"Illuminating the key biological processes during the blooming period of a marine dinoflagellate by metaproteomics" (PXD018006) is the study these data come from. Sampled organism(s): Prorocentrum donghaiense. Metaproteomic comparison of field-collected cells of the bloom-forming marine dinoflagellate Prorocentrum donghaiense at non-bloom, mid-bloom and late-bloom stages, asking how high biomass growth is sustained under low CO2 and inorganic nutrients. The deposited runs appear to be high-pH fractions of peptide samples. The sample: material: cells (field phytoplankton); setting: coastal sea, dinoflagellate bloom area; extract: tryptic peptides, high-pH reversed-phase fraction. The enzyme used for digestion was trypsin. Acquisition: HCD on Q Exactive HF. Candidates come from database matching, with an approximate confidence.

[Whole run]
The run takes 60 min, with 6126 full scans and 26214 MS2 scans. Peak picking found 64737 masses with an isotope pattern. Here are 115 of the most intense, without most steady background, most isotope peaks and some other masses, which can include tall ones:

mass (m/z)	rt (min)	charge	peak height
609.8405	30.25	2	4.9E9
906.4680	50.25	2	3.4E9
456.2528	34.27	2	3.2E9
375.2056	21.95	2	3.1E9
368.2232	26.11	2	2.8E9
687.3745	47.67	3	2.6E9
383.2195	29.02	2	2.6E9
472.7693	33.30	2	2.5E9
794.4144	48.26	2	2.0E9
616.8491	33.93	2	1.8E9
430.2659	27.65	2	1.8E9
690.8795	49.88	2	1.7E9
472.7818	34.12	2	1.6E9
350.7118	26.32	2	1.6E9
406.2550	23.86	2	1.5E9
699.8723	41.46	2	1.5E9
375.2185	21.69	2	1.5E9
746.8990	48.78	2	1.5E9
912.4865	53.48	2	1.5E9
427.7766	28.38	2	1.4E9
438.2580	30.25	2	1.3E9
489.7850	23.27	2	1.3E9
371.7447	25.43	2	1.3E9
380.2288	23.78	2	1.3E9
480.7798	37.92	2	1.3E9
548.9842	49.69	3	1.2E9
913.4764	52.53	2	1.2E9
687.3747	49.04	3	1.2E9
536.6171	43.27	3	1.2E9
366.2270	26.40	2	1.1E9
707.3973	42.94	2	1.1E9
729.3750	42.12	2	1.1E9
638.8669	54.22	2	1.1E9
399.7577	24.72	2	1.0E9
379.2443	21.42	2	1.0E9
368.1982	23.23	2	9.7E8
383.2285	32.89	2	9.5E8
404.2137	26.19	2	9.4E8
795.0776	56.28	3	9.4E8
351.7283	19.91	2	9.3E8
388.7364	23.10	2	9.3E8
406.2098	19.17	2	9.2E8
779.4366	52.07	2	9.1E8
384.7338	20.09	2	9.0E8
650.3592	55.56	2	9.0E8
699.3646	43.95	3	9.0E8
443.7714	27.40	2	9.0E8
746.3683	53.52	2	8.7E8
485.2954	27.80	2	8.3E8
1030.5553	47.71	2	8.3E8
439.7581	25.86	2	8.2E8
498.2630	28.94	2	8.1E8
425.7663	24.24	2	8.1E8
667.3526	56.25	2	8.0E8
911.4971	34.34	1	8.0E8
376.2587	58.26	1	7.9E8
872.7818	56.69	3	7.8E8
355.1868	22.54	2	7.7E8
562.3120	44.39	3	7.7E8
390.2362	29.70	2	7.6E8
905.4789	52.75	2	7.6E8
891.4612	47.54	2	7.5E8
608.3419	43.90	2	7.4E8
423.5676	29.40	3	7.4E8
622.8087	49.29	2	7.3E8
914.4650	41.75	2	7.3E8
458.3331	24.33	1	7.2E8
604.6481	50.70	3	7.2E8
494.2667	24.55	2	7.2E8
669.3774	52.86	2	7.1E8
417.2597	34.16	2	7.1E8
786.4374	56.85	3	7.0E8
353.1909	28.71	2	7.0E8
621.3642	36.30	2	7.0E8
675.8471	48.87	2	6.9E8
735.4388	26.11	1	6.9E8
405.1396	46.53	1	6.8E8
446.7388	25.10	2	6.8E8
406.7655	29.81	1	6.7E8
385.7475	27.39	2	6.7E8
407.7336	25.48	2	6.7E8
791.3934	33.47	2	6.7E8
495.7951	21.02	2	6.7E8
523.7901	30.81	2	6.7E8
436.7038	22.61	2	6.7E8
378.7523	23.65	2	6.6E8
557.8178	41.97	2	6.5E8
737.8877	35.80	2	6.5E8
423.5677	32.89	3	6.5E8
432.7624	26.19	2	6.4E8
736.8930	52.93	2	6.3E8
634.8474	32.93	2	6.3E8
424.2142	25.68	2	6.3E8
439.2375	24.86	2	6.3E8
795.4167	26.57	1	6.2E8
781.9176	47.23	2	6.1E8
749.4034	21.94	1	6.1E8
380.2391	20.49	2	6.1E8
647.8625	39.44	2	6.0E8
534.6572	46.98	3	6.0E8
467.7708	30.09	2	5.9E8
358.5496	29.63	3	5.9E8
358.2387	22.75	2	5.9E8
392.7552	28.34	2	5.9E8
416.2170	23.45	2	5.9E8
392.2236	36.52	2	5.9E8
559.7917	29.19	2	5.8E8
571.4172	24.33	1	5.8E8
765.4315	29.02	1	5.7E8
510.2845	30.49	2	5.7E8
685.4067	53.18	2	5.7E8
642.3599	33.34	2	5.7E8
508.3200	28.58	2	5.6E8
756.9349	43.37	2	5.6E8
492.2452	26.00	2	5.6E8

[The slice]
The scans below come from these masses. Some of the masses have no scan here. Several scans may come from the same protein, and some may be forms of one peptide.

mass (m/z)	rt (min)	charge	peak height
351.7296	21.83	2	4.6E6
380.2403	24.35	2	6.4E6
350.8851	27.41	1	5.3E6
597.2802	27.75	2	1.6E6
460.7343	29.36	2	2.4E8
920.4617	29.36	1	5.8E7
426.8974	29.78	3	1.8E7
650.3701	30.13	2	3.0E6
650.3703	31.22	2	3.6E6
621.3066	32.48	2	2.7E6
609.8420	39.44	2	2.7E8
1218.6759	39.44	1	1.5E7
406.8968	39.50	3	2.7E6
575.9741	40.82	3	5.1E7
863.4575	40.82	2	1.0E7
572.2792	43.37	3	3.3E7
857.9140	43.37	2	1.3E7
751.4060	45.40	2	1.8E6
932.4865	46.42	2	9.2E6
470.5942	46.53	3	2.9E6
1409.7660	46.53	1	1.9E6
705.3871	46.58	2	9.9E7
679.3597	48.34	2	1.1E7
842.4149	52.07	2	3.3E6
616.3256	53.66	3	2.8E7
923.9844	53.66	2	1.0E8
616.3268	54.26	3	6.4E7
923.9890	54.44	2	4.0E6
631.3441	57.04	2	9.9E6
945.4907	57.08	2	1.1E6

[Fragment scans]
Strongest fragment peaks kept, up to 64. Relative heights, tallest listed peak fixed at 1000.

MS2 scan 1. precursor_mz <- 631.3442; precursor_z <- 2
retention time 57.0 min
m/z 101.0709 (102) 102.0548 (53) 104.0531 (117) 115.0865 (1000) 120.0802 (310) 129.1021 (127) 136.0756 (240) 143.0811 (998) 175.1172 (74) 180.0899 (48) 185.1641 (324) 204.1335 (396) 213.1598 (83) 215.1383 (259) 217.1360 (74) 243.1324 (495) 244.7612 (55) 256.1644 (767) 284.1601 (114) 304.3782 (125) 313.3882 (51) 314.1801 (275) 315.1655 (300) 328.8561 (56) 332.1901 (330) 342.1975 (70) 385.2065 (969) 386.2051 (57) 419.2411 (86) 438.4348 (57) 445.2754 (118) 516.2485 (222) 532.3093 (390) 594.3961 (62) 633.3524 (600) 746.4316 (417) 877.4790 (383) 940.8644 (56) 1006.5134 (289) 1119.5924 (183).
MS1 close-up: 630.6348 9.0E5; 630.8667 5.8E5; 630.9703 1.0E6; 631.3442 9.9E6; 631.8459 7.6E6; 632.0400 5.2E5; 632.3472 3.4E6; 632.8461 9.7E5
Top hit: [Carbamyl]-VIEMLTSLQGK
ID confidence: 0.90
Close rivals: none found
Labelled peaks:
- a1, 115.0865
- b1, 143.0811
- b3, 385.2065
- b2, 256.1644
- y6, 633.3524
- internal IE, 243.1324
- y7, 746.4316
- y2, 204.1335
- y5, 532.3093
- y8, 877.4790
- y3, 332.1901
- y3-17, 315.1655
- y9, 1006.5134
- y3-18, 314.1801
- internal LT, 215.1383
- b4, 516.2485
- y10, 1119.5924
- y1-18, 129.1021
- y4, 445.2754
- immonium M, 104.0531
- immonium Q, 101.0709
- immonium E, 102.0548

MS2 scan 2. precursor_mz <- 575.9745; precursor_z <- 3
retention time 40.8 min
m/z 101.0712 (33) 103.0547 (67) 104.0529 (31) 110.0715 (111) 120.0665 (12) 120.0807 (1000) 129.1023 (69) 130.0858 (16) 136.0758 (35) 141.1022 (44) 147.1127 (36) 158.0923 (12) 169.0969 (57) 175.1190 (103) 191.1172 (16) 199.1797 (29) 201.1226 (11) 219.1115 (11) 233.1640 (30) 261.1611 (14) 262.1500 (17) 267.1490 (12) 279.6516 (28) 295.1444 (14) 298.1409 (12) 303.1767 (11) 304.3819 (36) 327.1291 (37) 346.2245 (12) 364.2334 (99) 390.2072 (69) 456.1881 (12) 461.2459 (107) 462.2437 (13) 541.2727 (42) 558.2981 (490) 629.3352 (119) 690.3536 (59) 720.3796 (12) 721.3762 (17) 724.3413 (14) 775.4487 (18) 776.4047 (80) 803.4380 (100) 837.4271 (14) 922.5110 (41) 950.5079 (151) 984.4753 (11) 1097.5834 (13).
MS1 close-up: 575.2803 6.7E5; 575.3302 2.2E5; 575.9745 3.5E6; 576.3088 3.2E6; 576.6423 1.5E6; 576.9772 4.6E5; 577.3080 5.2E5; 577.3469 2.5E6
Top hit: LIHPGGDLFFAPASQR
ID confidence: 0.99
Close rivals: none found
Labelled peaks:
- immonium F, 120.0807
- y5, 558.2981
- b9, 950.5079
- y6, 629.3352
- immonium H, 110.0715
- y4, 461.2459
- y1, 175.1190
- b8, 803.4380
- b3, 364.2334
- y7, 776.4047
- y3, 390.2072
- b7, 690.3536
- internal AP, 169.0969
- internal AP-28, 141.1022
- y5-17, 541.2727
- a9, 922.5110
- internal PGGD, 327.1291
- immonium Q, 101.0712
- internal LF-28, 233.1640
- a2, 199.1797
- y5^2, 279.6516
- a8, 775.4487
- internal FA-28, 191.1172
- internal LF, 261.1611
- internal FF, 295.1444
- y8^2, 462.2437
- b10, 1097.5834
- internal FF-28, 267.1490
- b3-18, 346.2245
- y1-17, 158.0923
- y2, 303.1767
- internal FA, 219.1115

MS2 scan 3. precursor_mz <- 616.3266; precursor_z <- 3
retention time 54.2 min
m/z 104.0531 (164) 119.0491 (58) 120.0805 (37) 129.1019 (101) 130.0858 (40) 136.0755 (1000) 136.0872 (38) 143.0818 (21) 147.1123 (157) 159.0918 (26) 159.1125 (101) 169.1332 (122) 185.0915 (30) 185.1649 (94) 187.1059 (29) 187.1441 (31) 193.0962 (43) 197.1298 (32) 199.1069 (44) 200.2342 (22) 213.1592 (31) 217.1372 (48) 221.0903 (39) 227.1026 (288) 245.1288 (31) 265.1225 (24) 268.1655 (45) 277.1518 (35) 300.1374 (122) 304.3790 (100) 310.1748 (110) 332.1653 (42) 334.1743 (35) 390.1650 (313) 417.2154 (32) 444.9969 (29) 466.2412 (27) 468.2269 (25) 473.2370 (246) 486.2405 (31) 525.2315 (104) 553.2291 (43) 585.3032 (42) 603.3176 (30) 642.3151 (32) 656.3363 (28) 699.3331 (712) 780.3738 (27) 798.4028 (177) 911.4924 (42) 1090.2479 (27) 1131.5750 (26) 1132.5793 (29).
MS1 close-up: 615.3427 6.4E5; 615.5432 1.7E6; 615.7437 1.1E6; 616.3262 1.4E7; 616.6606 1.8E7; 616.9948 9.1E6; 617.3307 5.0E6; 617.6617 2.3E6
Top hit: VSMLATIGYIVPEYYK
ID confidence: 0.99
Close rivals: none found
Labelled peaks:
- immonium Y, 136.0755
- y5, 699.3331
- internal PEY, 390.1650
- internal PE, 227.1026
- y3, 473.2370
- y6, 798.4028
- immonium M, 104.0531
- y1, 147.1123
- internal VP-28, 169.1332
- b3-18, 300.1374
- y2, 310.1748
- a2, 159.1125
- y1-18, 129.1019
- internal IV-28, 185.1649
- internal ML-28, 217.1372
- internal PE-28, 199.1069
- internal GY-28, 193.0962
- internal PEYY, 553.2291
- b6-18, 585.3032
- y7, 911.4924
- internal SML, 332.1653
- y1-17, 130.0858
- internal GY, 221.0903
- internal YI, 277.1518
- internal IGY, 334.1743
- internal VP, 197.1298
- internal MLAT, 417.2154
- internal ML, 245.1288
- internal IV, 213.1592
- b6, 603.3176
- y9 isotope, 1132.5793
- b2, 187.1059
- y9, 1131.5750

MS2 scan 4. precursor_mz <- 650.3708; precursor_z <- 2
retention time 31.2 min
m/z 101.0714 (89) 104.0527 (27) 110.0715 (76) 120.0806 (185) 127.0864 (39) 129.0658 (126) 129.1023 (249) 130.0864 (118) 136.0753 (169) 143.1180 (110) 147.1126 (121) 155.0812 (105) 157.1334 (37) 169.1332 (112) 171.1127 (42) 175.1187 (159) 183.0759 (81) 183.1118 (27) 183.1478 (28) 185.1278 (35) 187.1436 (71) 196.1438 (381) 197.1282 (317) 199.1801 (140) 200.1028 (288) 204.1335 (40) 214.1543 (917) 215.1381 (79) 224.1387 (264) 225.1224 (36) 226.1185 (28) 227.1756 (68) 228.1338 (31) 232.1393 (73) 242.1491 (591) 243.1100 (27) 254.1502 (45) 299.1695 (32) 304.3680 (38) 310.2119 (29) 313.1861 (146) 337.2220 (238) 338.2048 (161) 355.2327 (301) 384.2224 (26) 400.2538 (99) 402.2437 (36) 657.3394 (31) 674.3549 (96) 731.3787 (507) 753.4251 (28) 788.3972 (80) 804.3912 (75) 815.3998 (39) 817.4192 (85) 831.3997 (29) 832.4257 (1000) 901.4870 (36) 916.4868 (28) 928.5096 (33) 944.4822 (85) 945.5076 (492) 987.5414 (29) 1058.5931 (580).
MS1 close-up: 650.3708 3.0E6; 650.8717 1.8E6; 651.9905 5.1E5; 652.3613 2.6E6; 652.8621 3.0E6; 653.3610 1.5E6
Top hit: QILITGGNTGLGR
ID confidence: 0.99
Close rivals: none found
Labelled peaks:
- y9, 832.4257
- a2, 214.1543
- b2, 242.1491
- y11, 1058.5931
- y8, 731.3787
- y10, 945.5076
- internal IT-18, 197.1282
- b3, 355.2327
- b2-18, 224.1387
- b3-18, 337.2220
- b3-17, 338.2048
- y1, 175.1187
- internal IL-28, 199.1801
- internal GL-28, 143.1180
- y7, 674.3549
- a1, 101.0714
- internal IT, 215.1381
- y2, 232.1393
- internal IT-28, 187.1436
- internal IL, 227.1756
- internal GL, 171.1127
- y9-17, 815.3998
- b2-17, 225.1224
- y4, 402.2437
- internal GLG, 228.1338

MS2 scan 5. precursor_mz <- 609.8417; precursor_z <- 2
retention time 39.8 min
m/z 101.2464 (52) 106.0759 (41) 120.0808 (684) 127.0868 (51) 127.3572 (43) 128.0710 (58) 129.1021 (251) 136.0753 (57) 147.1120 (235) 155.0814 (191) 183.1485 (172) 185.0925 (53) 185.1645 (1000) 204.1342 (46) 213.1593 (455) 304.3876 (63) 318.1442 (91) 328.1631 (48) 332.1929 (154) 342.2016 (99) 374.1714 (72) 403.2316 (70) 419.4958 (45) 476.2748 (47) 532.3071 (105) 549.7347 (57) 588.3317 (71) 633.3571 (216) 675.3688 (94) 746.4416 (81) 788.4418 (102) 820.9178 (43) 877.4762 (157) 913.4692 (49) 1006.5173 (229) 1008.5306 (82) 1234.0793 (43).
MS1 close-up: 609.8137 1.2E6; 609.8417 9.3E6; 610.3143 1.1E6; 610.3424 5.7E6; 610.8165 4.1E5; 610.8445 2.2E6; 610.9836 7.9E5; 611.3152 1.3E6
Against scan 1, the neutral mass is about 43.01 Da lighter. The peaks in common include scan 1's y2, y3, y5, y6, y7, y8 and y9. Moved by the same mass: that scan's b2 to 213.1593, b3 to 342.2016.
Top hit: VIEMLTSLQGK
ID confidence: 0.98
Close rivals: none found
Labelled peaks:
- a2, 185.1645
- b2, 213.1593
- y1-18, 129.1021
- y1, 147.1120
- y9, 1006.5173
- y6, 633.3571
- y8, 877.4762
- y3, 332.1929
- y5, 532.3071
- b3, 342.2016
- y7, 746.4416
- internal IEM, 374.1714
- y2, 204.1342

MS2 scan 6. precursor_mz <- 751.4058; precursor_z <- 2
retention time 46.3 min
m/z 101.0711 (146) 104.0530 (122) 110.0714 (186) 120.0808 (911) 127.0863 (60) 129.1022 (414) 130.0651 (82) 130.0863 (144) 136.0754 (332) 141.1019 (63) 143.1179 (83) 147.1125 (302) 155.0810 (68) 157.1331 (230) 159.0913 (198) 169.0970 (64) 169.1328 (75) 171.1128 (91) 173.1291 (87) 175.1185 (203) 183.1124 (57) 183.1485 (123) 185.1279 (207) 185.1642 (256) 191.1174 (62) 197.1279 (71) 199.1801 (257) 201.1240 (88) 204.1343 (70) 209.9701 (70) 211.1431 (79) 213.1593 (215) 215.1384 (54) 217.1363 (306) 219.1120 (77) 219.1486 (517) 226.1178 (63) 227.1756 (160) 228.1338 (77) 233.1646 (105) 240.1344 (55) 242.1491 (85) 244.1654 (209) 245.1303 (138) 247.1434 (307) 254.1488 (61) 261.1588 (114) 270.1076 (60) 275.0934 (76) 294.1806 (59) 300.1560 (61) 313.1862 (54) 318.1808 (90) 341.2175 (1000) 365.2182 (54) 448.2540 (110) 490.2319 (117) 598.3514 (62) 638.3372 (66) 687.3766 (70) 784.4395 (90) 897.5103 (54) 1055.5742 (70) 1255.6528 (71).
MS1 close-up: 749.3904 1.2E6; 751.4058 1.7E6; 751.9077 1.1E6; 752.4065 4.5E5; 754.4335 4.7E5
Top hit: VFAESALWSGLPPK
ID confidence: 0.99
Close rivals: none found
Labelled peaks:
- y3, 341.2175
- immonium F, 120.0808
- a2, 219.1486
- y1-18, 129.1022
- b2, 247.1434
- y1, 147.1125
- internal AL-28, 157.1331
- y2, 244.1654
- internal AL, 185.1279
- immonium W, 159.0913
- y1-17, 130.0863
- internal LP-28, 183.1485
- internal GL, 171.1128
- b3, 318.1808
- y7, 784.4395
- internal GL-28, 143.1179
- internal LP, 211.1431
- internal FA, 219.1120
- y12, 1255.6528
- y10, 1055.5742
- internal FA-28, 191.1174
- y6, 598.3514
- internal GLPP, 365.2182
- y8, 897.5103

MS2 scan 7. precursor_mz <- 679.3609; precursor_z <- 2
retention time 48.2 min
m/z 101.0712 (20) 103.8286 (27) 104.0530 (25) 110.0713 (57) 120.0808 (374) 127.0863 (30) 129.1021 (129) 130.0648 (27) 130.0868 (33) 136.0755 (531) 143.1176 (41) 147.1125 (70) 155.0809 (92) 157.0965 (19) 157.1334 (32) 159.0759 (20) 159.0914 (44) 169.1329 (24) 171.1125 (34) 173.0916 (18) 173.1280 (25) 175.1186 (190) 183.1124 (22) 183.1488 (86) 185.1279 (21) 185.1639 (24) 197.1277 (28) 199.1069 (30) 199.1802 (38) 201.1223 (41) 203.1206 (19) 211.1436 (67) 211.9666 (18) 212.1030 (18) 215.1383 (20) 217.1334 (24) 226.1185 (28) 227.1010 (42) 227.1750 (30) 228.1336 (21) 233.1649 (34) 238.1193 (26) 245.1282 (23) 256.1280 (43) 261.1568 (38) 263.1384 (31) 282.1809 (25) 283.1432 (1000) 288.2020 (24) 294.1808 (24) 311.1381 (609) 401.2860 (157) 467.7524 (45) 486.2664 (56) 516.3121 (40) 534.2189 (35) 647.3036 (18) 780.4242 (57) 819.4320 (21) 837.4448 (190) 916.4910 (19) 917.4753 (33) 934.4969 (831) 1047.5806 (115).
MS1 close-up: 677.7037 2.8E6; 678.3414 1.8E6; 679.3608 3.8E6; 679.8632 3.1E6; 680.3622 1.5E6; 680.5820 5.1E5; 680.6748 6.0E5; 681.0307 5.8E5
Top hit: YFLPGTYDLLR
ID confidence: 0.99
Close rivals: none found
Labelled peaks:
- a2, 283.1432
- y8, 934.4969
- b2, 311.1381
- immonium Y, 136.0755
- immonium F, 120.0808
- y1, 175.1186
- y7, 837.4448
- y3, 401.2860
- y9, 1047.5806
- internal PG, 155.0809
- internal LP-28, 183.1488
- internal LP, 211.1436
- y6, 780.4242
- y8^2, 467.7524
- internal PGT, 256.1280
- y4, 516.3121
- internal LL-28, 199.1802
- internal FL, 261.1568
- internal PGTYD, 534.2189
- internal FL-28, 233.1649
- y8-17, 917.4753
- internal LL, 227.1750
- internal PG-28, 127.0863
- internal PGT-18, 238.1193
- y2, 288.2020
- y7-18, 819.4320
- internal GT, 159.0759
- y8-18, 916.4910
- internal PGTYDL, 647.3036

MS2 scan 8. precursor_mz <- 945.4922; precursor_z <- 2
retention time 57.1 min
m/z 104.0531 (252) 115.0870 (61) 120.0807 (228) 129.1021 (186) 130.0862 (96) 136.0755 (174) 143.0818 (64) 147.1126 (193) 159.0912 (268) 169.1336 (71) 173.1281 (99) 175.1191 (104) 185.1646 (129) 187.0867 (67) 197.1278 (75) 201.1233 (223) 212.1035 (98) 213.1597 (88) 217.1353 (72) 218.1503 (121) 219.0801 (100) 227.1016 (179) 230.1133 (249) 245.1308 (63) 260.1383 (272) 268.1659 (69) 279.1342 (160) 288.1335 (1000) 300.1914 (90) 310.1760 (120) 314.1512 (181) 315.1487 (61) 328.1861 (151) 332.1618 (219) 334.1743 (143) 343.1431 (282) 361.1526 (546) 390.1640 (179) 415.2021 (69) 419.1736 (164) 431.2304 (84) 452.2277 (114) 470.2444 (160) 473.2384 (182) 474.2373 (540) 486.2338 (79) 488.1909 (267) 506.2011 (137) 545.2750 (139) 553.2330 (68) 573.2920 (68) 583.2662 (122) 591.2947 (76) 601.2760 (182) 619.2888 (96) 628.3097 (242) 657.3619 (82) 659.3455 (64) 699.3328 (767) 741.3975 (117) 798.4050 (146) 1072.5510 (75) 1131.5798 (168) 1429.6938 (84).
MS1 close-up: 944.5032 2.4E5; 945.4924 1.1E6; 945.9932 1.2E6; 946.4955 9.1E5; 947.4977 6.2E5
Compared with scan 3, this peptide measures about 43.01 Da heavier. Shared peaks include scan 3's y1, y2, y3, y5, y6 and y9. Shifted by that mass: that scan's b2 to 230.1133.
Top hit: [Carbamyl]-VSMLATIGYIVPEYYK
ID confidence: 0.90
Close rivals: none found
Labelled peaks:
- y5, 699.3328
- b3, 361.1526
- b4, 474.2373
- b3-18, 343.1431
- immonium M, 104.0531
- b2, 230.1133
- b6-18, 628.3097
- internal SML, 332.1618
- y1, 147.1126
- y1-18, 129.1021
- y3, 473.2384
- internal SML-18, 314.1512
- internal PE, 227.1016
- internal PEY, 390.1640
- immonium Y, 136.0755
- y9, 1131.5798
- y6, 798.4050
- internal IGY, 334.1743
- b5, 545.2750
- internal IV-28, 185.1646
- y2, 310.1760
- b7-18, 741.3975
- internal SM, 219.0801
- b2-18, 212.1035
- y1-17, 130.0862
- internal IV, 213.1597
- internal VP, 197.1278
- internal ML-28, 217.1353
- internal VP-28, 169.1336
- internal PEYY, 553.2330
- b1, 143.0818
- internal ML, 245.1308
- a1, 115.0870

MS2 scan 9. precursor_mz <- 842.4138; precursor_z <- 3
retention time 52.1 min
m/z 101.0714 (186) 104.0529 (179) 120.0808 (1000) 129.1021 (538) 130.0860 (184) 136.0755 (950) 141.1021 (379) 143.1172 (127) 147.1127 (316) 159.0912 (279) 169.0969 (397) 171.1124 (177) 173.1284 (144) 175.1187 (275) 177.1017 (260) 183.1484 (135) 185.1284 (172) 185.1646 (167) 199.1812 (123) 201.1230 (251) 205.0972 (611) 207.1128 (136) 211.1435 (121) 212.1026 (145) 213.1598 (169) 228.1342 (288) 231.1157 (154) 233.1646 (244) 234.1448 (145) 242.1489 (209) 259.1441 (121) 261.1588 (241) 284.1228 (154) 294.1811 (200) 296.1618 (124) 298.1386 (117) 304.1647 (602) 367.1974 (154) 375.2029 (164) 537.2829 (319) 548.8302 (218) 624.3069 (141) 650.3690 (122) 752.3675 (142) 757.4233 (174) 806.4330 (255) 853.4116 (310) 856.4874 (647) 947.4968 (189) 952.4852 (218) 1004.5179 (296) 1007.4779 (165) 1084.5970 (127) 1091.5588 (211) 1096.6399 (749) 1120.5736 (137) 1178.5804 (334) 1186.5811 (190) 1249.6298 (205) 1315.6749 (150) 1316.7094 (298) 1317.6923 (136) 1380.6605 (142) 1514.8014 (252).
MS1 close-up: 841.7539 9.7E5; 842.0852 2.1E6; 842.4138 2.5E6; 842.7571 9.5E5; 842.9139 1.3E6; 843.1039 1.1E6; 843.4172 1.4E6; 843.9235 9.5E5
Top hit: DPN[Deamidated]RHDLTFIQSFVTQYASGAR as its M+1 isotope
ID confidence: 0.50
Close rivals: DPNRHDLTFIQ[Deamidated]SFVTQYASGAR as its M+1 isotope, probability 0.25; DPNRHDLTFIQSFVTQYASGAR as its M+2 isotope, probability 0.10; none of these, probability 0.15
Either deamidation, or the instrument picked a heavier isotope.
Labelled peaks under the best match:
- immonium F, 120.0808
- immonium Y, 136.0755
- y8, 853.4116
- y1, 175.1187
- y9, 952.4852
- y11, 1186.5811
- immonium Q, 101.0714
- y7, 752.3675
- y6, 624.3069

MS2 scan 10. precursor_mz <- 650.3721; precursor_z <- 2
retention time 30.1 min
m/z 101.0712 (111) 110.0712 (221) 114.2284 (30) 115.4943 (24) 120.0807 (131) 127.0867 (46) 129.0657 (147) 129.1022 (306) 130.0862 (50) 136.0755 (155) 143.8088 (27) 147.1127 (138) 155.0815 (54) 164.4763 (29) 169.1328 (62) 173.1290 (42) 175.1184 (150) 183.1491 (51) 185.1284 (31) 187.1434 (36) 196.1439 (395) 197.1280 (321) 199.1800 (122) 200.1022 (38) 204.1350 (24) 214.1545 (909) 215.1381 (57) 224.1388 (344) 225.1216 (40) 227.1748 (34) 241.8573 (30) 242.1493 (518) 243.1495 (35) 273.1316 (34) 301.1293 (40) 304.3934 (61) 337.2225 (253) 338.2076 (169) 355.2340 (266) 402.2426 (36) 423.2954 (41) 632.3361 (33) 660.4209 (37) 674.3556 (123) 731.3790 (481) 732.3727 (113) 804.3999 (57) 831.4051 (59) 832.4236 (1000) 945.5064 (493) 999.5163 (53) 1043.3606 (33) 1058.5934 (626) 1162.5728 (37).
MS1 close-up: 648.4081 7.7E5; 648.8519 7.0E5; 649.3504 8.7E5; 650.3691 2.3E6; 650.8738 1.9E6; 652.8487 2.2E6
The same precursor as scan 4. Shared peaks include that scan's b3, y1, y4, y7, y8, y9, y10 and y11.
Top hit: QILITGGNTGLGR
ID confidence: 0.99
Close rivals: none found
Labelled peaks:
- y9, 832.4236
- a2, 214.1545
- y11, 1058.5934
- b2, 242.1493
- y10, 945.5064
- y8, 731.3790
- b2-18, 224.1388
- internal IT-18, 197.1280
- b3, 355.2340
- b3-18, 337.2225
- b3-17, 338.2076
- y1, 175.1184
- y7, 674.3556
- internal IL-28, 199.1800
- a1, 101.0712
- internal IT, 215.1381
- b2-17, 225.1216
- y4, 402.2426
- internal IT-28, 187.1434
- internal IL, 227.1748

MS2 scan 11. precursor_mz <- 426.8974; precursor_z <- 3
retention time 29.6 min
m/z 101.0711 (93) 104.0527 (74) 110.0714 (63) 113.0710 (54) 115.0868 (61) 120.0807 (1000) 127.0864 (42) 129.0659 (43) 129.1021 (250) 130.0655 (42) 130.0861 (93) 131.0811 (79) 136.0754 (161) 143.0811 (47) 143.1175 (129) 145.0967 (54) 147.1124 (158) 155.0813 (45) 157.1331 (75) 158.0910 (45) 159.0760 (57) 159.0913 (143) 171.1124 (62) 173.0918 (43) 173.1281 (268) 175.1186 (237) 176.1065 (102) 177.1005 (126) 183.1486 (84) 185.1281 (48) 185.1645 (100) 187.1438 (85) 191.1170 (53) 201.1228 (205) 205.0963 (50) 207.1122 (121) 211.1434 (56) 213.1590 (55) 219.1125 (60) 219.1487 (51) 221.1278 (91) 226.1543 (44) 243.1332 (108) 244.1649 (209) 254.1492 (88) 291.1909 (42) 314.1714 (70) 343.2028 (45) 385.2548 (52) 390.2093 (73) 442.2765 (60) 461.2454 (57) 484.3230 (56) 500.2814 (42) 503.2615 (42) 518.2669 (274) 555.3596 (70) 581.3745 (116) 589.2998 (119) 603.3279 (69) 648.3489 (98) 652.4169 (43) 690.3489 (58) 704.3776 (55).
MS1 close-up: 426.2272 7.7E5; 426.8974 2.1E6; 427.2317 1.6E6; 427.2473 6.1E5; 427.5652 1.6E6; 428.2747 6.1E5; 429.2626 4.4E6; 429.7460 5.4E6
Top hit: QIAEFTALGAEK as its M+1 isotope
ID confidence: 0.40
Close rivals: LEHPRGAGAGTGR, probability 0.30; none of these, probability 0.30
Different peptides fit this precursor.
Labelled peaks under the best match:
- immonium F, 120.0807
- y1-18, 129.1021
- y1, 147.1124
- b5, 589.2998
- y1-17, 130.0861
- a1, 101.0711
- internal IAE, 314.1714
- b6, 690.3489
- y2-17^2, 130.0655
- y5-17, 500.2814

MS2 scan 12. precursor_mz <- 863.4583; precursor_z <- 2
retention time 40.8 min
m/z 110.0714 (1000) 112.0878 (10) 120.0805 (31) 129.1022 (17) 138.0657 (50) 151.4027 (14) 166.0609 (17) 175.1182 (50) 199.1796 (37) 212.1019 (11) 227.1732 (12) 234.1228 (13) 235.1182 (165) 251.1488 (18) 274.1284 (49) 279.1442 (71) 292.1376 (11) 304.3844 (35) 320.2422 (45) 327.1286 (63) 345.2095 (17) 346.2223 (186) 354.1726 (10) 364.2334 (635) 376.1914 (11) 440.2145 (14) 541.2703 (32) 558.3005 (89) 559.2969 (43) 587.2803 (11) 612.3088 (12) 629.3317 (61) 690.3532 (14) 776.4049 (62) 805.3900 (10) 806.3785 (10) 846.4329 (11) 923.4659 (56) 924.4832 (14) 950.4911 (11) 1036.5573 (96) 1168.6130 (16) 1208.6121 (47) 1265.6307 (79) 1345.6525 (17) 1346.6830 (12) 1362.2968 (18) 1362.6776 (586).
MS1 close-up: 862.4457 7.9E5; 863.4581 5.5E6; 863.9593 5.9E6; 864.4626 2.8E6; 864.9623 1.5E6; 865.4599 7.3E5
The same neutral mass as scan 2, in a different charge state and at about the same time. Shared peaks include scan 2's b3, b7, b9, y1, y5, y6 and y7.
Top hit: LIHPGGDLFFAPASQR
ID confidence: 0.99
Close rivals: none found
Labelled peaks:
- immonium H, 110.0714
- b3, 364.2334
- y13, 1362.6776
- b3-18, 346.2223
- internal HP, 235.1182
- y9, 1036.5573
- y5, 558.3005
- y12, 1265.6307
- internal PGGD, 327.1286
- y7, 776.4049
- y6, 629.3317
- y8, 923.4659
- y1, 175.1182
- y11, 1208.6121
- a2, 199.1796
- y5-17, 541.2703
- immonium F, 120.0805
- internal IH, 251.1488
- y13-17, 1345.6525
- b11, 1168.6130
- b7, 690.3532
- internal PGGDL, 440.2145
- b2, 227.1732
- y6-17, 612.3088
- internal PGG, 212.1019
- b9, 950.4911
- internal HPG, 292.1376
- internal PGGDLF, 587.2803
- immonium R-17, 112.0878

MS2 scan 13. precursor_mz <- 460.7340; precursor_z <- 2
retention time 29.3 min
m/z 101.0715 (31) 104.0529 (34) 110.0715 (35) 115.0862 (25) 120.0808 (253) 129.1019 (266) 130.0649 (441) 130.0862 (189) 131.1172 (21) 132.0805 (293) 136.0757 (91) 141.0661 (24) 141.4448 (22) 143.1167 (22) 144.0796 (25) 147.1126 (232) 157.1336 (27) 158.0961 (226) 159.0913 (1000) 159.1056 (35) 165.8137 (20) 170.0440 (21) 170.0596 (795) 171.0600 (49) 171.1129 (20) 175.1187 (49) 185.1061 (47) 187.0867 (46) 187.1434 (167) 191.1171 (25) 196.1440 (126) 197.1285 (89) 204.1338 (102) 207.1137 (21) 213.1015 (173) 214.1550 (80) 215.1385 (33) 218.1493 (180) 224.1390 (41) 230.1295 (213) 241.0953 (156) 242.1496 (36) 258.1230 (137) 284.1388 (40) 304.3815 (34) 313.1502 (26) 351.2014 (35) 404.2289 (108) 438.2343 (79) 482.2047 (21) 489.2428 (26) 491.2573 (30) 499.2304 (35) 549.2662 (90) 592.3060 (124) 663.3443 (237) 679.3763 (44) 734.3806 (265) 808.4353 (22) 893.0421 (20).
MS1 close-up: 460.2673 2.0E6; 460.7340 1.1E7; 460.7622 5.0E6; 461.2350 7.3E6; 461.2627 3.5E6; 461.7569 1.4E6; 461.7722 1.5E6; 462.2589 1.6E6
Top hit: WAATSWAK
ID confidence: 0.99
Close rivals: none found
Labelled peaks:
- immonium W, 159.0913
- y1-18, 129.1019
- y7, 734.3806
- y6, 663.3443
- y1, 147.1126
- a2, 230.1295
- y1-17, 130.0862
- y2, 218.1493
- b2, 258.1230
- y5, 592.3060
- y3, 404.2289
- b5-18, 499.2304
- y4, 491.2573

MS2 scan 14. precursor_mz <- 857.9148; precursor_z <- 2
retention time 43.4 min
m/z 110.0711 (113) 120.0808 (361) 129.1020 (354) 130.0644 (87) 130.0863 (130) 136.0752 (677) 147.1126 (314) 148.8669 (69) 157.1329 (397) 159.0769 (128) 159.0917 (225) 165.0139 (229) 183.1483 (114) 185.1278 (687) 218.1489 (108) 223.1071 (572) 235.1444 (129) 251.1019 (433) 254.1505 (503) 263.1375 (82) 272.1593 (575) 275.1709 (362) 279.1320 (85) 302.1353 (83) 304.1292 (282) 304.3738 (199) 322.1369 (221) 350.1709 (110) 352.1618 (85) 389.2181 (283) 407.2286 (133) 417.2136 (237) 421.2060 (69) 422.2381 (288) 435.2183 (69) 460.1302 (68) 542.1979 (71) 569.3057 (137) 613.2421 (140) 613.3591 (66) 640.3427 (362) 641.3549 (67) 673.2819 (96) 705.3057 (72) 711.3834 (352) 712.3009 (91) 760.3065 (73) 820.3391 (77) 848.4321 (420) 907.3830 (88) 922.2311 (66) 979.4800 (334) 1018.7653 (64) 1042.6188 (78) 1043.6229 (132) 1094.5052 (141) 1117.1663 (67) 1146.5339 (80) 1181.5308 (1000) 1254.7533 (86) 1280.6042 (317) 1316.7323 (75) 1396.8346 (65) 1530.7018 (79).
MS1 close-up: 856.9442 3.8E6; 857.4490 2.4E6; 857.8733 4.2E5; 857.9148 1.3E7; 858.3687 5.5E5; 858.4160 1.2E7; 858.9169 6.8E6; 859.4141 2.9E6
Top hit: LASYVSDMHAAFFGAK
ID confidence: 0.99
Close rivals: none found
Labelled peaks:
- y11, 1181.5308
- b2, 185.1278
- immonium Y, 136.0752
- b3, 272.1593
- internal SY-28, 223.1071
- b3-18, 254.1505
- internal SY, 251.1019
- y8, 848.4321
- a2, 157.1329
- y3, 275.1709
- y6, 640.3427
- immonium F, 120.0808
- y1-18, 129.1020
- y7, 711.3834
- y9, 979.4800
- y12, 1280.6042
- y1, 147.1126
- y4, 422.2381
- internal ASY-18, 304.1292
- b4-18, 417.2136
- internal ASY, 322.1369
- y10, 1094.5052
- y5, 569.3057
- a4, 407.2286
- y1-17, 130.0863
- internal YV-28, 235.1444
- internal AS, 159.0769
- immonium H, 110.0711
- internal SYV, 350.1709
- y2, 218.1489
- internal FFG, 352.1618
- internal VSD, 302.1353
- internal YV, 263.1375
- b11, 1146.5339
- y14, 1530.7018
- b4, 435.2183
- internal ASYV, 421.2060

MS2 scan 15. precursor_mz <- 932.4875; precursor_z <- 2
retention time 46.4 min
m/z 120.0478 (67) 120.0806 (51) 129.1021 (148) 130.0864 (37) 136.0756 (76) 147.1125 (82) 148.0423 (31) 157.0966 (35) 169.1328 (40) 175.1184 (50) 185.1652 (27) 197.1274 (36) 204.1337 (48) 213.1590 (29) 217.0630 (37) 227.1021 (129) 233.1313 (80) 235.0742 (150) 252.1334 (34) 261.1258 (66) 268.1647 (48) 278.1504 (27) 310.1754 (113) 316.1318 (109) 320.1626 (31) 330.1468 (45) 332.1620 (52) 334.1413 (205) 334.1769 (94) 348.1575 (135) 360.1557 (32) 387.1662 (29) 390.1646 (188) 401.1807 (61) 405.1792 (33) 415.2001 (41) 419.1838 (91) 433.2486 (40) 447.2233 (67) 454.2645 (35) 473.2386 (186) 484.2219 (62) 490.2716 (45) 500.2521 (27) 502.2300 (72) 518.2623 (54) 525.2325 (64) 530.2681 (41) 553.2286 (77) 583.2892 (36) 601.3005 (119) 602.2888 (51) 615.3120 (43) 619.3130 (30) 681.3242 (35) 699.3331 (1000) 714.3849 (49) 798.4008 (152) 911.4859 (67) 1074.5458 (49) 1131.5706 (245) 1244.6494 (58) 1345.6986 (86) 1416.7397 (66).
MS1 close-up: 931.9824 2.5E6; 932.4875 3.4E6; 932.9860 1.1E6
Top hit: VSM[Oxidation]LATIGYIVPEYYK as its M+1 isotope
ID confidence: 0.99
Close rivals: none found
Labelled peaks:
- y5, 699.3331
- y9, 1131.5706
- b3, 334.1413
- internal PEY, 390.1646
- y3, 473.2386
- y6, 798.4008
- internal SM[Oxidation], 235.0742
- y1-18, 129.1021
- internal SM[Oxidation]L, 348.1575
- internal PE, 227.1021
- b6-18, 601.3005
- y2, 310.1754
- b3-18, 316.1318
- internal IGY, 334.1769
- y11, 1345.6986
- y1, 147.1125
- internal M[Oxidation]L-28, 233.1313
- internal PEYY, 553.2286
- immonium Y, 136.0756
- y7, 911.4859
- b4, 447.2233
- internal M[Oxidation]L, 261.1258
- y12, 1416.7397
- y10, 1244.6494
- b5, 518.2623
- internal M[Oxidation]LA, 332.1620
- y8, 1074.5458
- b7-18, 714.3849
- a5, 490.2716
- internal SM[Oxidation]L-18, 330.1468
- internal VP-28, 169.1328
- y1-17, 130.0864
- internal SM[Oxidation]-18, 217.0630
- internal VP, 197.1274
- y5-18, 681.3242
- b5-64, 454.2645
- b6, 619.3130
- internal IV, 213.1590
- internal IV-28, 185.1652
- b5-18, 500.2521

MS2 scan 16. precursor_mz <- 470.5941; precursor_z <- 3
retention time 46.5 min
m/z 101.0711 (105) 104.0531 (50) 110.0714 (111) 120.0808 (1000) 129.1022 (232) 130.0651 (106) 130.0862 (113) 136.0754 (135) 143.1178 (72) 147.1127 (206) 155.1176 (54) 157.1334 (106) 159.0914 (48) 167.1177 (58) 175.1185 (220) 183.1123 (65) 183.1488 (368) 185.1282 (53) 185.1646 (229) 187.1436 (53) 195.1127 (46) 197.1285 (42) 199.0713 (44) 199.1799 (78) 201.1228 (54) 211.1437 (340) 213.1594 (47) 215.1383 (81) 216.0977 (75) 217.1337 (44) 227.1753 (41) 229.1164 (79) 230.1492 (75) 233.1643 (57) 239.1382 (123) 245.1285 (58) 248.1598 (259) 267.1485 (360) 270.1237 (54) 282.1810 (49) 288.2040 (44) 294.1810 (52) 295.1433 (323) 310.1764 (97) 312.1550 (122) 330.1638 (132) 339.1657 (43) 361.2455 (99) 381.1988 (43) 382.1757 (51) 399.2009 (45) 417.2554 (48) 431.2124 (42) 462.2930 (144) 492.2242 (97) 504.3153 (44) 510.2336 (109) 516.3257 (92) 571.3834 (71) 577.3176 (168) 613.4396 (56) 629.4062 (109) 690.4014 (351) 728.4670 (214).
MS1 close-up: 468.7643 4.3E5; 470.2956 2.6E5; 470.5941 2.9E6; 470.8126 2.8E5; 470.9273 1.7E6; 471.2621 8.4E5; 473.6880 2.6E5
Top hit: FFSQPIIDTLTK
ID confidence: 0.99
Close rivals: none found
Labelled peaks:
- immonium F, 120.0808
- internal PI-28, 183.1488
- a2, 267.1485
- y6, 690.4014
- internal PI, 211.1437
- b2, 295.1433
- y2, 248.1598
- y1-18, 129.1022
- y1, 147.1127
- y5, 577.3176
- y4, 462.2930
- internal IDT, 330.1638
- internal IDT-18, 312.1550
- y1-17, 130.0862
- b4, 510.2336
- immonium Q, 101.0711
- y3, 361.2455
- b4-18, 492.2242
- internal TL, 215.1383
- internal ID, 229.1164
- internal II-28, 199.1799
- y2-18, 230.1492
- internal SQ, 216.0977
- internal ID-28, 201.1228
- internal TL-28, 187.1436
- b3, 382.1757
- internal DTLT, 431.2124
- internal TL-18, 197.1285
- internal II, 227.1753

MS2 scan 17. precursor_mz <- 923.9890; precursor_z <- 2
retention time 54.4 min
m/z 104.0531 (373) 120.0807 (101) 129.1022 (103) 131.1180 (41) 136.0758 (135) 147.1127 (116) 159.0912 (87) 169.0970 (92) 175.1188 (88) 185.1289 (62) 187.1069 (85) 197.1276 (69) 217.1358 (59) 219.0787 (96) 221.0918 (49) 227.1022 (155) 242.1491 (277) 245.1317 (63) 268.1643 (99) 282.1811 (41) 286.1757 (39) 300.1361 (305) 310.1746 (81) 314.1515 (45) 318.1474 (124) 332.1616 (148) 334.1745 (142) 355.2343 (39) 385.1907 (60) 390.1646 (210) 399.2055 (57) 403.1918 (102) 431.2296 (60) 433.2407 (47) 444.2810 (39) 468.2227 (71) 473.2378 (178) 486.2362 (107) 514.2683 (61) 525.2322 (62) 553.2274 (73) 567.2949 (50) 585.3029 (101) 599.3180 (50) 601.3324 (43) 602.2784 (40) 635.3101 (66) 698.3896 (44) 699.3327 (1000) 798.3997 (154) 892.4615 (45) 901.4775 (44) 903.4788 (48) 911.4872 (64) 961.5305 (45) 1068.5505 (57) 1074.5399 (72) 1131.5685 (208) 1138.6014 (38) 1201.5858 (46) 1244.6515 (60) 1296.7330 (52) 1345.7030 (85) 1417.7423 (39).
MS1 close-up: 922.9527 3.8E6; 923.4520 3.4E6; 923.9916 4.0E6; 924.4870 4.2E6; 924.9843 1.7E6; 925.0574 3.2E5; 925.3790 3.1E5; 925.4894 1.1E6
The same neutral mass as scan 3, at another charge and at about the same time. Recurring here: that scan's b2, y1, y2, y3, y5, y6, y7 and y9.
Top hit: VSMLATIGYIVPEYYK
ID confidence: 0.99
Close rivals: none found
Labelled peaks:
- y5, 699.3327
- immonium M, 104.0531
- b3-18, 300.1361
- internal PEY, 390.1646
- y9, 1131.5685
- y3, 473.2378
- internal PE, 227.1022
- y6, 798.3997
- internal SML, 332.1616
- internal IGY, 334.1745
- immonium Y, 136.0758
- b3, 318.1474
- y1, 147.1127
- y1-18, 129.1022
- b6-18, 585.3029
- internal LAT-18, 268.1643
- internal SM, 219.0787
- b2-18, 169.0970
- b2, 187.1069
- y11, 1345.7030
- y2, 310.1746
- internal PEYY, 553.2274
- y8, 1074.5399
- internal VP, 197.1276
- y7, 911.4872
- internal ML, 245.1317
- internal LA, 185.1289
- y10, 1244.6515
- b4, 431.2296
- internal ML-28, 217.1358
- internal GY, 221.0918
- internal GYIV, 433.2407
- internal SML-18, 314.1515
- b7-18, 698.3896
- y4, 602.2784
- internal LAT, 286.1757

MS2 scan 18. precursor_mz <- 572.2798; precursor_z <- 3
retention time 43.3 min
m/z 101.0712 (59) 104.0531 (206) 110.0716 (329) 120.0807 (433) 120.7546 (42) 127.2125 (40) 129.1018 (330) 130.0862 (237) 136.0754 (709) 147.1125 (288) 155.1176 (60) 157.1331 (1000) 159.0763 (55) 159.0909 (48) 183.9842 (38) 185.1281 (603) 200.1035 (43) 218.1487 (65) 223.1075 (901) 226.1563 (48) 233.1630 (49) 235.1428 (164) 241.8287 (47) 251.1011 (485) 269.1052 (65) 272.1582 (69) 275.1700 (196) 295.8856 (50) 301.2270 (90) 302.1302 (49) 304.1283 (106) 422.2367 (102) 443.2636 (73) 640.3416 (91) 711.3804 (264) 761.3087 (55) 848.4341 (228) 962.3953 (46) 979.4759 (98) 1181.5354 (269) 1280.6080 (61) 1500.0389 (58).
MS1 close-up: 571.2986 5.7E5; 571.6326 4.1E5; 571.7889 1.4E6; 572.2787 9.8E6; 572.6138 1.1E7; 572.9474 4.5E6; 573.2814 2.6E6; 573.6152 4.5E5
Same neutral mass as scan 14, in a different charge state and at about the same time. The peaks in common include scan 14's y3, y4, y6, y7, y8, y9, y11 and y12.
Top hit: LASYVSDMHAAFFGAK
ID confidence: 0.99
Close rivals: none found
Labelled peaks:
- a2, 157.1331
- internal SY-28, 223.1075
- immonium Y, 136.0754
- b2, 185.1281
- internal SY, 251.1011
- immonium F, 120.0807
- y1-18, 129.1018
- immonium H, 110.0716
- y1, 147.1125
- y11, 1181.5354
- y7, 711.3804
- y1-17, 130.0862
- y8, 848.4341
- immonium M, 104.0531
- y3, 275.1700
- y4, 422.2367
- y9, 979.4759
- y6, 640.3416
- b3, 272.1582
- internal MH, 269.1052
- y2, 218.1487
- y12, 1280.6080
- internal AS, 159.0763

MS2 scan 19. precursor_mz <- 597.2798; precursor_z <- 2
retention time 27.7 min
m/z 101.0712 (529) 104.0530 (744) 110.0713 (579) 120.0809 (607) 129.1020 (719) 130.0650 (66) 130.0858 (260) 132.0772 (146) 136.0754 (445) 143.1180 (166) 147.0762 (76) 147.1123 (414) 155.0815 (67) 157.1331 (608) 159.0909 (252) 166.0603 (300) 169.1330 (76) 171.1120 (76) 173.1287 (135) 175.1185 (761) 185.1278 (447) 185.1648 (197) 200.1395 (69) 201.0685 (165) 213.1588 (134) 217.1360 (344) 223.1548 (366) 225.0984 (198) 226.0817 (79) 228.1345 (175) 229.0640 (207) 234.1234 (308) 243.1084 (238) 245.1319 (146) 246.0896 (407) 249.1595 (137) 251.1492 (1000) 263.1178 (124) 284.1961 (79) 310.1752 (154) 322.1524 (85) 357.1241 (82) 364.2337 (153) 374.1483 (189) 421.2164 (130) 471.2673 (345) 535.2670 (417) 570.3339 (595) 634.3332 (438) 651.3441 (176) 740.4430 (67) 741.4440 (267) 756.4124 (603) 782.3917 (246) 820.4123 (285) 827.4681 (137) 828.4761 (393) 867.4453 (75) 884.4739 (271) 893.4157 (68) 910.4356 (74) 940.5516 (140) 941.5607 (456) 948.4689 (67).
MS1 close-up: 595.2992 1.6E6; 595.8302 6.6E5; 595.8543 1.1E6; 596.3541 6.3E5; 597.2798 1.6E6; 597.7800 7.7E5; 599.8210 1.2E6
Top hit: MNQWVNVM[Oxidation]R
ID confidence: 0.98
Close rivals: none found
Labelled peaks:
- y1, 175.1185
- immonium M, 104.0530
- y6-64, 756.4124
- y5-64, 570.3339
- immonium Q, 101.0712
- y5, 634.3332
- y4, 535.2670
- b2, 246.0896
- y4-64, 471.2673
- y6, 820.4123
- y7-64, 884.4739
- immonium W, 159.0909
- b2-17, 229.0640
- b3, 374.1483
- y2, 322.1524
- b3-17, 357.1241
- y7, 948.4689

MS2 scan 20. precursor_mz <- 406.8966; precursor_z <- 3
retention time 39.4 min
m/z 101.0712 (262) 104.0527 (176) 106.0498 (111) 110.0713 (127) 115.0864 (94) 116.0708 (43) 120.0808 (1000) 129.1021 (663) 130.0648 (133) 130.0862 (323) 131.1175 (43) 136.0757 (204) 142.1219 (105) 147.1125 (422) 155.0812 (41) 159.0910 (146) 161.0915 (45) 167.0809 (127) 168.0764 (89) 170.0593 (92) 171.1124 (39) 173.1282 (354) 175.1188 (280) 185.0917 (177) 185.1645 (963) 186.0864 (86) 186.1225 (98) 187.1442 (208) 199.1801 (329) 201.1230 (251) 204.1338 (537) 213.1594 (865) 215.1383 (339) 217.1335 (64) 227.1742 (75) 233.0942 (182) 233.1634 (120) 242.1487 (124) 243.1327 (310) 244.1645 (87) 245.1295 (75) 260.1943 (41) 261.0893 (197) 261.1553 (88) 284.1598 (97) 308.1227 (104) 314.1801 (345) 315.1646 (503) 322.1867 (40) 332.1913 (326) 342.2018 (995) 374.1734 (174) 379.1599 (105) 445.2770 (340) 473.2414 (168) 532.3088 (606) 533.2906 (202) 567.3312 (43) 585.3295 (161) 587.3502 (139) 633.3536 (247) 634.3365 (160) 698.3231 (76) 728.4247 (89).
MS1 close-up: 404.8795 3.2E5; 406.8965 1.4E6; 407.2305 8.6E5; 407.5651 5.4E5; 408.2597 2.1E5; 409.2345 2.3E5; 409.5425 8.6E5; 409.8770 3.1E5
The same neutral mass as scan 5, in a different charge state and at about the same time. Shared peaks include scan 5's b2, b3, y1, y2, y3, y5 and y6.
Top hit: VIEMLTSLQGK
ID confidence: 0.99
Close rivals: none found
Labelled peaks:
- b3, 342.2018
- a2, 185.1645
- b2, 213.1594
- y1-18, 129.1021
- y5, 532.3088
- y2, 204.1338
- y3-17, 315.1646
- y1, 147.1125
- internal SL-28, 173.1282
- y3-18, 314.1801
- y4, 445.2770
- internal LT, 215.1383
- y3, 332.1913
- y1-17, 130.0862
- internal IE, 243.1327
- immonium Q, 101.0712
- internal SL, 201.1230
- y6, 633.3536
- internal LT-28, 187.1442
- internal EM, 261.0893
- internal EM-28, 233.0942
- immonium M, 104.0527
- internal IEM, 374.1734
- b4, 473.2414
- internal LQ, 242.1487
- y2-18, 186.1225
- y7-18, 728.4247
- internal QG, 186.0864
- internal ML, 245.1295

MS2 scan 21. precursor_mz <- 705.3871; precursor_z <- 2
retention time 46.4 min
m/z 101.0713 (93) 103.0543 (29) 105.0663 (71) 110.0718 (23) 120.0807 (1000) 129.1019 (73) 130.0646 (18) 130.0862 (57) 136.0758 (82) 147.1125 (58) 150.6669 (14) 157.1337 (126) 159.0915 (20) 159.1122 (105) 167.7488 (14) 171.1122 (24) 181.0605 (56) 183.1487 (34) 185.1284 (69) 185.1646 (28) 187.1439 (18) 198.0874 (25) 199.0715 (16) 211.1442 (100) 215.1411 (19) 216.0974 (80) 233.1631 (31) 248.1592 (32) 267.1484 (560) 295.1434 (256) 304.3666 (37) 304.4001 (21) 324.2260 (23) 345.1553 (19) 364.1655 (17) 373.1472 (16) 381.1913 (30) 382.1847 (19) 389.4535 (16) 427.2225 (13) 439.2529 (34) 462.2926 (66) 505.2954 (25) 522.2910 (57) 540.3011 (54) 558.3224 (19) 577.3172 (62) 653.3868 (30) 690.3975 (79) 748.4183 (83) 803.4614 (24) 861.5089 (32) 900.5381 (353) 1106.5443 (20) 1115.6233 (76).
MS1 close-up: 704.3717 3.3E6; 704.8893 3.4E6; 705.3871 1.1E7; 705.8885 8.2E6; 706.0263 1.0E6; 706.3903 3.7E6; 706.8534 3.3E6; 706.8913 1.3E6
The same neutral mass as scan 16, in a different charge state and at about the same time. Shared peaks include that scan's b2, y1, y2, y4, y5 and y6.
Top hit: FFSQPIIDTLTK
ID confidence: 0.99
Close rivals: none found
Labelled peaks:
- immonium F, 120.0807
- a2, 267.1484
- y8, 900.5381
- b2, 295.1434
- internal PI, 211.1442
- immonium Q, 101.0713
- internal SQ, 216.0974
- y6, 690.3975
- y10, 1115.6233
- y1-18, 129.1019
- y4, 462.2926
- y5, 577.3172
- y1, 147.1125
- y1-17, 130.0862
- internal PIIDT, 540.3011
- internal PIID, 439.2529
- internal PI-28, 183.1487
- y2, 248.1592
- internal PIIDTL, 653.3868
- internal SQ-18, 198.0874
- internal PII, 324.2260
- y10^2, 558.3224
- b3-18, 364.1655

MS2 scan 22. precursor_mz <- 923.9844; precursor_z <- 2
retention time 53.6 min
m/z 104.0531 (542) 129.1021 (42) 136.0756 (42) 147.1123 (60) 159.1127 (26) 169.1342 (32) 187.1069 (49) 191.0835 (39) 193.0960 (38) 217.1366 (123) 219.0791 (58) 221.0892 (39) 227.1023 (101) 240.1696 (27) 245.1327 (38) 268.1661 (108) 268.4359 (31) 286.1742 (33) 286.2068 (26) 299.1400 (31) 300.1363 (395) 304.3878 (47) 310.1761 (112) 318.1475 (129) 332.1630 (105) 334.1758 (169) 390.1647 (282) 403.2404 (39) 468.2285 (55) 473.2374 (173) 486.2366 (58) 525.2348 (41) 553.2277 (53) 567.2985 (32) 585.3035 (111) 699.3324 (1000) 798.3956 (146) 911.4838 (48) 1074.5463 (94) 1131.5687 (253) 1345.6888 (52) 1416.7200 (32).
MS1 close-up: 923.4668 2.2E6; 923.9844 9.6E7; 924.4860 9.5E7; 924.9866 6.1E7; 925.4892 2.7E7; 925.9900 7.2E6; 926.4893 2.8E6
Same neutral mass as scan 3, in a different charge state. Shared peaks include scan 3's b2, y1, y2, y3, y5, y6, y7 and y9.
Top hit: VSMLATIGYIVPEYYK
ID confidence: 0.99
Close rivals: none found
Labelled peaks:
- y5, 699.3324
- immonium M, 104.0531
- b3-18, 300.1363
- internal PEY, 390.1647
- y9, 1131.5687
- y3, 473.2374
- internal IGY, 334.1758
- y6, 798.3956
- b3, 318.1475
- internal ML-28, 217.1366
- y2, 310.1761
- b6-18, 585.3035
- internal LAT-18, 268.1661
- internal SML, 332.1630
- internal PE, 227.1023
- y8, 1074.5463
- y1, 147.1123
- internal SM, 219.0791
- internal PEYY, 553.2277
- y11, 1345.6888
- b2, 187.1069
- y7, 911.4838
- immonium Y, 136.0756
- y1-18, 129.1021
- internal SM-28, 191.0835
- internal GY, 221.0892
- internal GY-28, 193.0960
- internal ML, 245.1327
- internal LAT, 286.1742
- a2, 159.1127

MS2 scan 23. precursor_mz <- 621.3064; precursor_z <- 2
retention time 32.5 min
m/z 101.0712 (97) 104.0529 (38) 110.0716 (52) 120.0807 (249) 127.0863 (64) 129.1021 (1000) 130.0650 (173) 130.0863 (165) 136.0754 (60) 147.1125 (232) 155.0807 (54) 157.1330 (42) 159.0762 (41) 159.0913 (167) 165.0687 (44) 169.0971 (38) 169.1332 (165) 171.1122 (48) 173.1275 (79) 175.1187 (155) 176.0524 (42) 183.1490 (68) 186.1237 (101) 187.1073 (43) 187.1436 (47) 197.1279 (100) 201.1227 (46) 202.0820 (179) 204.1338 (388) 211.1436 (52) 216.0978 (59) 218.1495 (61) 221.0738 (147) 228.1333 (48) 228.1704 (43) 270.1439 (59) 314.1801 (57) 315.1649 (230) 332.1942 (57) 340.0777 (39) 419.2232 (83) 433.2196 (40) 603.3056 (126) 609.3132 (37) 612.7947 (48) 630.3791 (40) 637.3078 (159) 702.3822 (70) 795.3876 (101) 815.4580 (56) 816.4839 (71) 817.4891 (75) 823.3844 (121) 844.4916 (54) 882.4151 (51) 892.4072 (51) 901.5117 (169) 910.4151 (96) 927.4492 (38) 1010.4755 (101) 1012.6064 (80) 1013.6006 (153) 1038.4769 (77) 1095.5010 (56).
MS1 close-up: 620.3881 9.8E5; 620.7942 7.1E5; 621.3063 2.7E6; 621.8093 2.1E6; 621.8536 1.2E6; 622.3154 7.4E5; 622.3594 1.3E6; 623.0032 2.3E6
Top hit: RFEGFWSQGK
ID confidence: 0.99
Close rivals: none found
Labelled peaks:
- y1-18, 129.1021
- y2, 204.1338
- immonium F, 120.0807
- y1, 147.1125
- y3-17, 315.1649
- immonium W, 159.0913
- y1-17, 130.0863
- b5, 637.3078
- b6, 823.3844
- a8, 1010.4755
- a6, 795.3876
- y2-18, 186.1237
- immonium Q, 101.0712
- b7, 910.4151
- y4, 419.2232
- b8, 1038.4769
- y3-18, 314.1801
- y3, 332.1942
- b9, 1095.5010
- b7-18, 892.4072
- precursor-17^2, 612.7947
- y2-17, 187.1073
- b3, 433.2196
- a5, 609.3132

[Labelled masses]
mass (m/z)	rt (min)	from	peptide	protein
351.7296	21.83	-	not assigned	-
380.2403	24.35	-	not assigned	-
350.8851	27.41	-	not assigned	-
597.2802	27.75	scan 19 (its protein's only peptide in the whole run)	MNQWVNVM[Oxidation]R	proline--tRNA ligase (A0ABN9QWG1) (rests on one peptide)
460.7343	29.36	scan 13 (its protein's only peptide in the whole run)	WAATSWAK	Large ribosomal subunit protein eL14 domain-containing protein (A0ABN9R989) (rests on one peptide)
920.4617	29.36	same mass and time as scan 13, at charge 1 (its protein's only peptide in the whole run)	WAATSWAK	Large ribosomal subunit protein eL14 domain-containing protein (A0ABN9R989) (rests on one peptide)
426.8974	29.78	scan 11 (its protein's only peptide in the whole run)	QIAEFTALGAEK as its M+1 isotope (only a guess)	Thioredoxin domain-containing protein (A0ABN9Y849), if the peptide is right (rests on one peptide)
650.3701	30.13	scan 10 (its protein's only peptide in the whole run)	QILITGGNTGLGR	Protochlorophyllide reductase (A0ABN9PUJ9) (rests on one peptide)
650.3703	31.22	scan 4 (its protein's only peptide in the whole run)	QILITGGNTGLGR	Protochlorophyllide reductase (A0ABN9PUJ9) (rests on one peptide)
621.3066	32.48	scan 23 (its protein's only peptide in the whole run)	RFEGFWSQGK	Feruloyl esterase (A0ABN9RJI9) (rests on one peptide)
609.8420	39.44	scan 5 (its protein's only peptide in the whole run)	VIEMLTSLQGK	Uncharacterized protein (A0ABN9XYE4) (rests on one peptide)
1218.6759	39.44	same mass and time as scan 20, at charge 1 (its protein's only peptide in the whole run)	VIEMLTSLQGK	Uncharacterized protein (A0ABN9XYE4) (rests on one peptide)
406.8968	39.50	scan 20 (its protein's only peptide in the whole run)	VIEMLTSLQGK	Uncharacterized protein (A0ABN9XYE4) (rests on one peptide)
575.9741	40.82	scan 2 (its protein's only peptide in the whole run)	LIHPGGDLFFAPASQR	Fatty acid desaturase domain-containing protein (A0ABN9RW78) (rests on one peptide)
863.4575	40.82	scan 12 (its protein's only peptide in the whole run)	LIHPGGDLFFAPASQR	Fatty acid desaturase domain-containing protein (A0ABN9RW78) (rests on one peptide)
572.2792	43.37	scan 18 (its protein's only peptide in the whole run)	LASYVSDMHAAFFGAK	Uncharacterized protein (A0ABN9VDH7) (rests on one peptide)
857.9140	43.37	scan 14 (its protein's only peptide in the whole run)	LASYVSDMHAAFFGAK	Uncharacterized protein (A0ABN9VDH7) (rests on one peptide)
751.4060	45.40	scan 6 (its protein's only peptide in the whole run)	VFAESALWSGLPPK	V-type proton ATPase subunit C (A0ABN9QF19) (rests on one peptide)
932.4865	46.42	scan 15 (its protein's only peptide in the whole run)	VSM[Oxidation]LATIGYIVPEYYK as its M+1 isotope	Uncharacterized protein (A0ABN9Q3V9) (rests on one peptide)
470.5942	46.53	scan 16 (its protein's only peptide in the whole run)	FFSQPIIDTLTK	Uncharacterized protein (A0ABN9TJE2) (rests on one peptide)
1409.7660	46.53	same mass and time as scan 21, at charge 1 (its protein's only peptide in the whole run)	FFSQPIIDTLTK	Uncharacterized protein (A0ABN9TJE2) (rests on one peptide)
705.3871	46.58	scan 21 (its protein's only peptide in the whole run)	FFSQPIIDTLTK	Uncharacterized protein (A0ABN9TJE2) (rests on one peptide)
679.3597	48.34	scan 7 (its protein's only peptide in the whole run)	YFLPGTYDLLR	PPPDE domain-containing protein (A0ABN9UPD5) (rests on one peptide)
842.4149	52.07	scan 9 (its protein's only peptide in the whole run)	DPN[Deamidated]RHDLTFIQSFVTQYASGAR as its M+1 isotope (only a guess)	Uncharacterized protein (A0ABN9YE40), if the peptide is right (rests on one peptide)
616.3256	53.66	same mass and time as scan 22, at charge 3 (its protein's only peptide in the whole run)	VSMLATIGYIVPEYYK	Uncharacterized protein (A0ABN9Q3V9) (rests on one peptide)
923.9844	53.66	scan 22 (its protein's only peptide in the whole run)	VSMLATIGYIVPEYYK	Uncharacterized protein (A0ABN9Q3V9) (rests on one peptide)
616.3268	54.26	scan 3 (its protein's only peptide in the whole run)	VSMLATIGYIVPEYYK	Uncharacterized protein (A0ABN9Q3V9) (rests on one peptide)
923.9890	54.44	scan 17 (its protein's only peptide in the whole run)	VSMLATIGYIVPEYYK	Uncharacterized protein (A0ABN9Q3V9) (rests on one peptide)
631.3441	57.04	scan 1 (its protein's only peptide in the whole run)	[Carbamyl]-VIEMLTSLQGK	Uncharacterized protein (A0ABN9XYE4) (rests on one peptide)
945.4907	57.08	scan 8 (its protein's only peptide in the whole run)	[Carbamyl]-VSMLATIGYIVPEYYK	Uncharacterized protein (A0ABN9Q3V9) (rests on one peptide)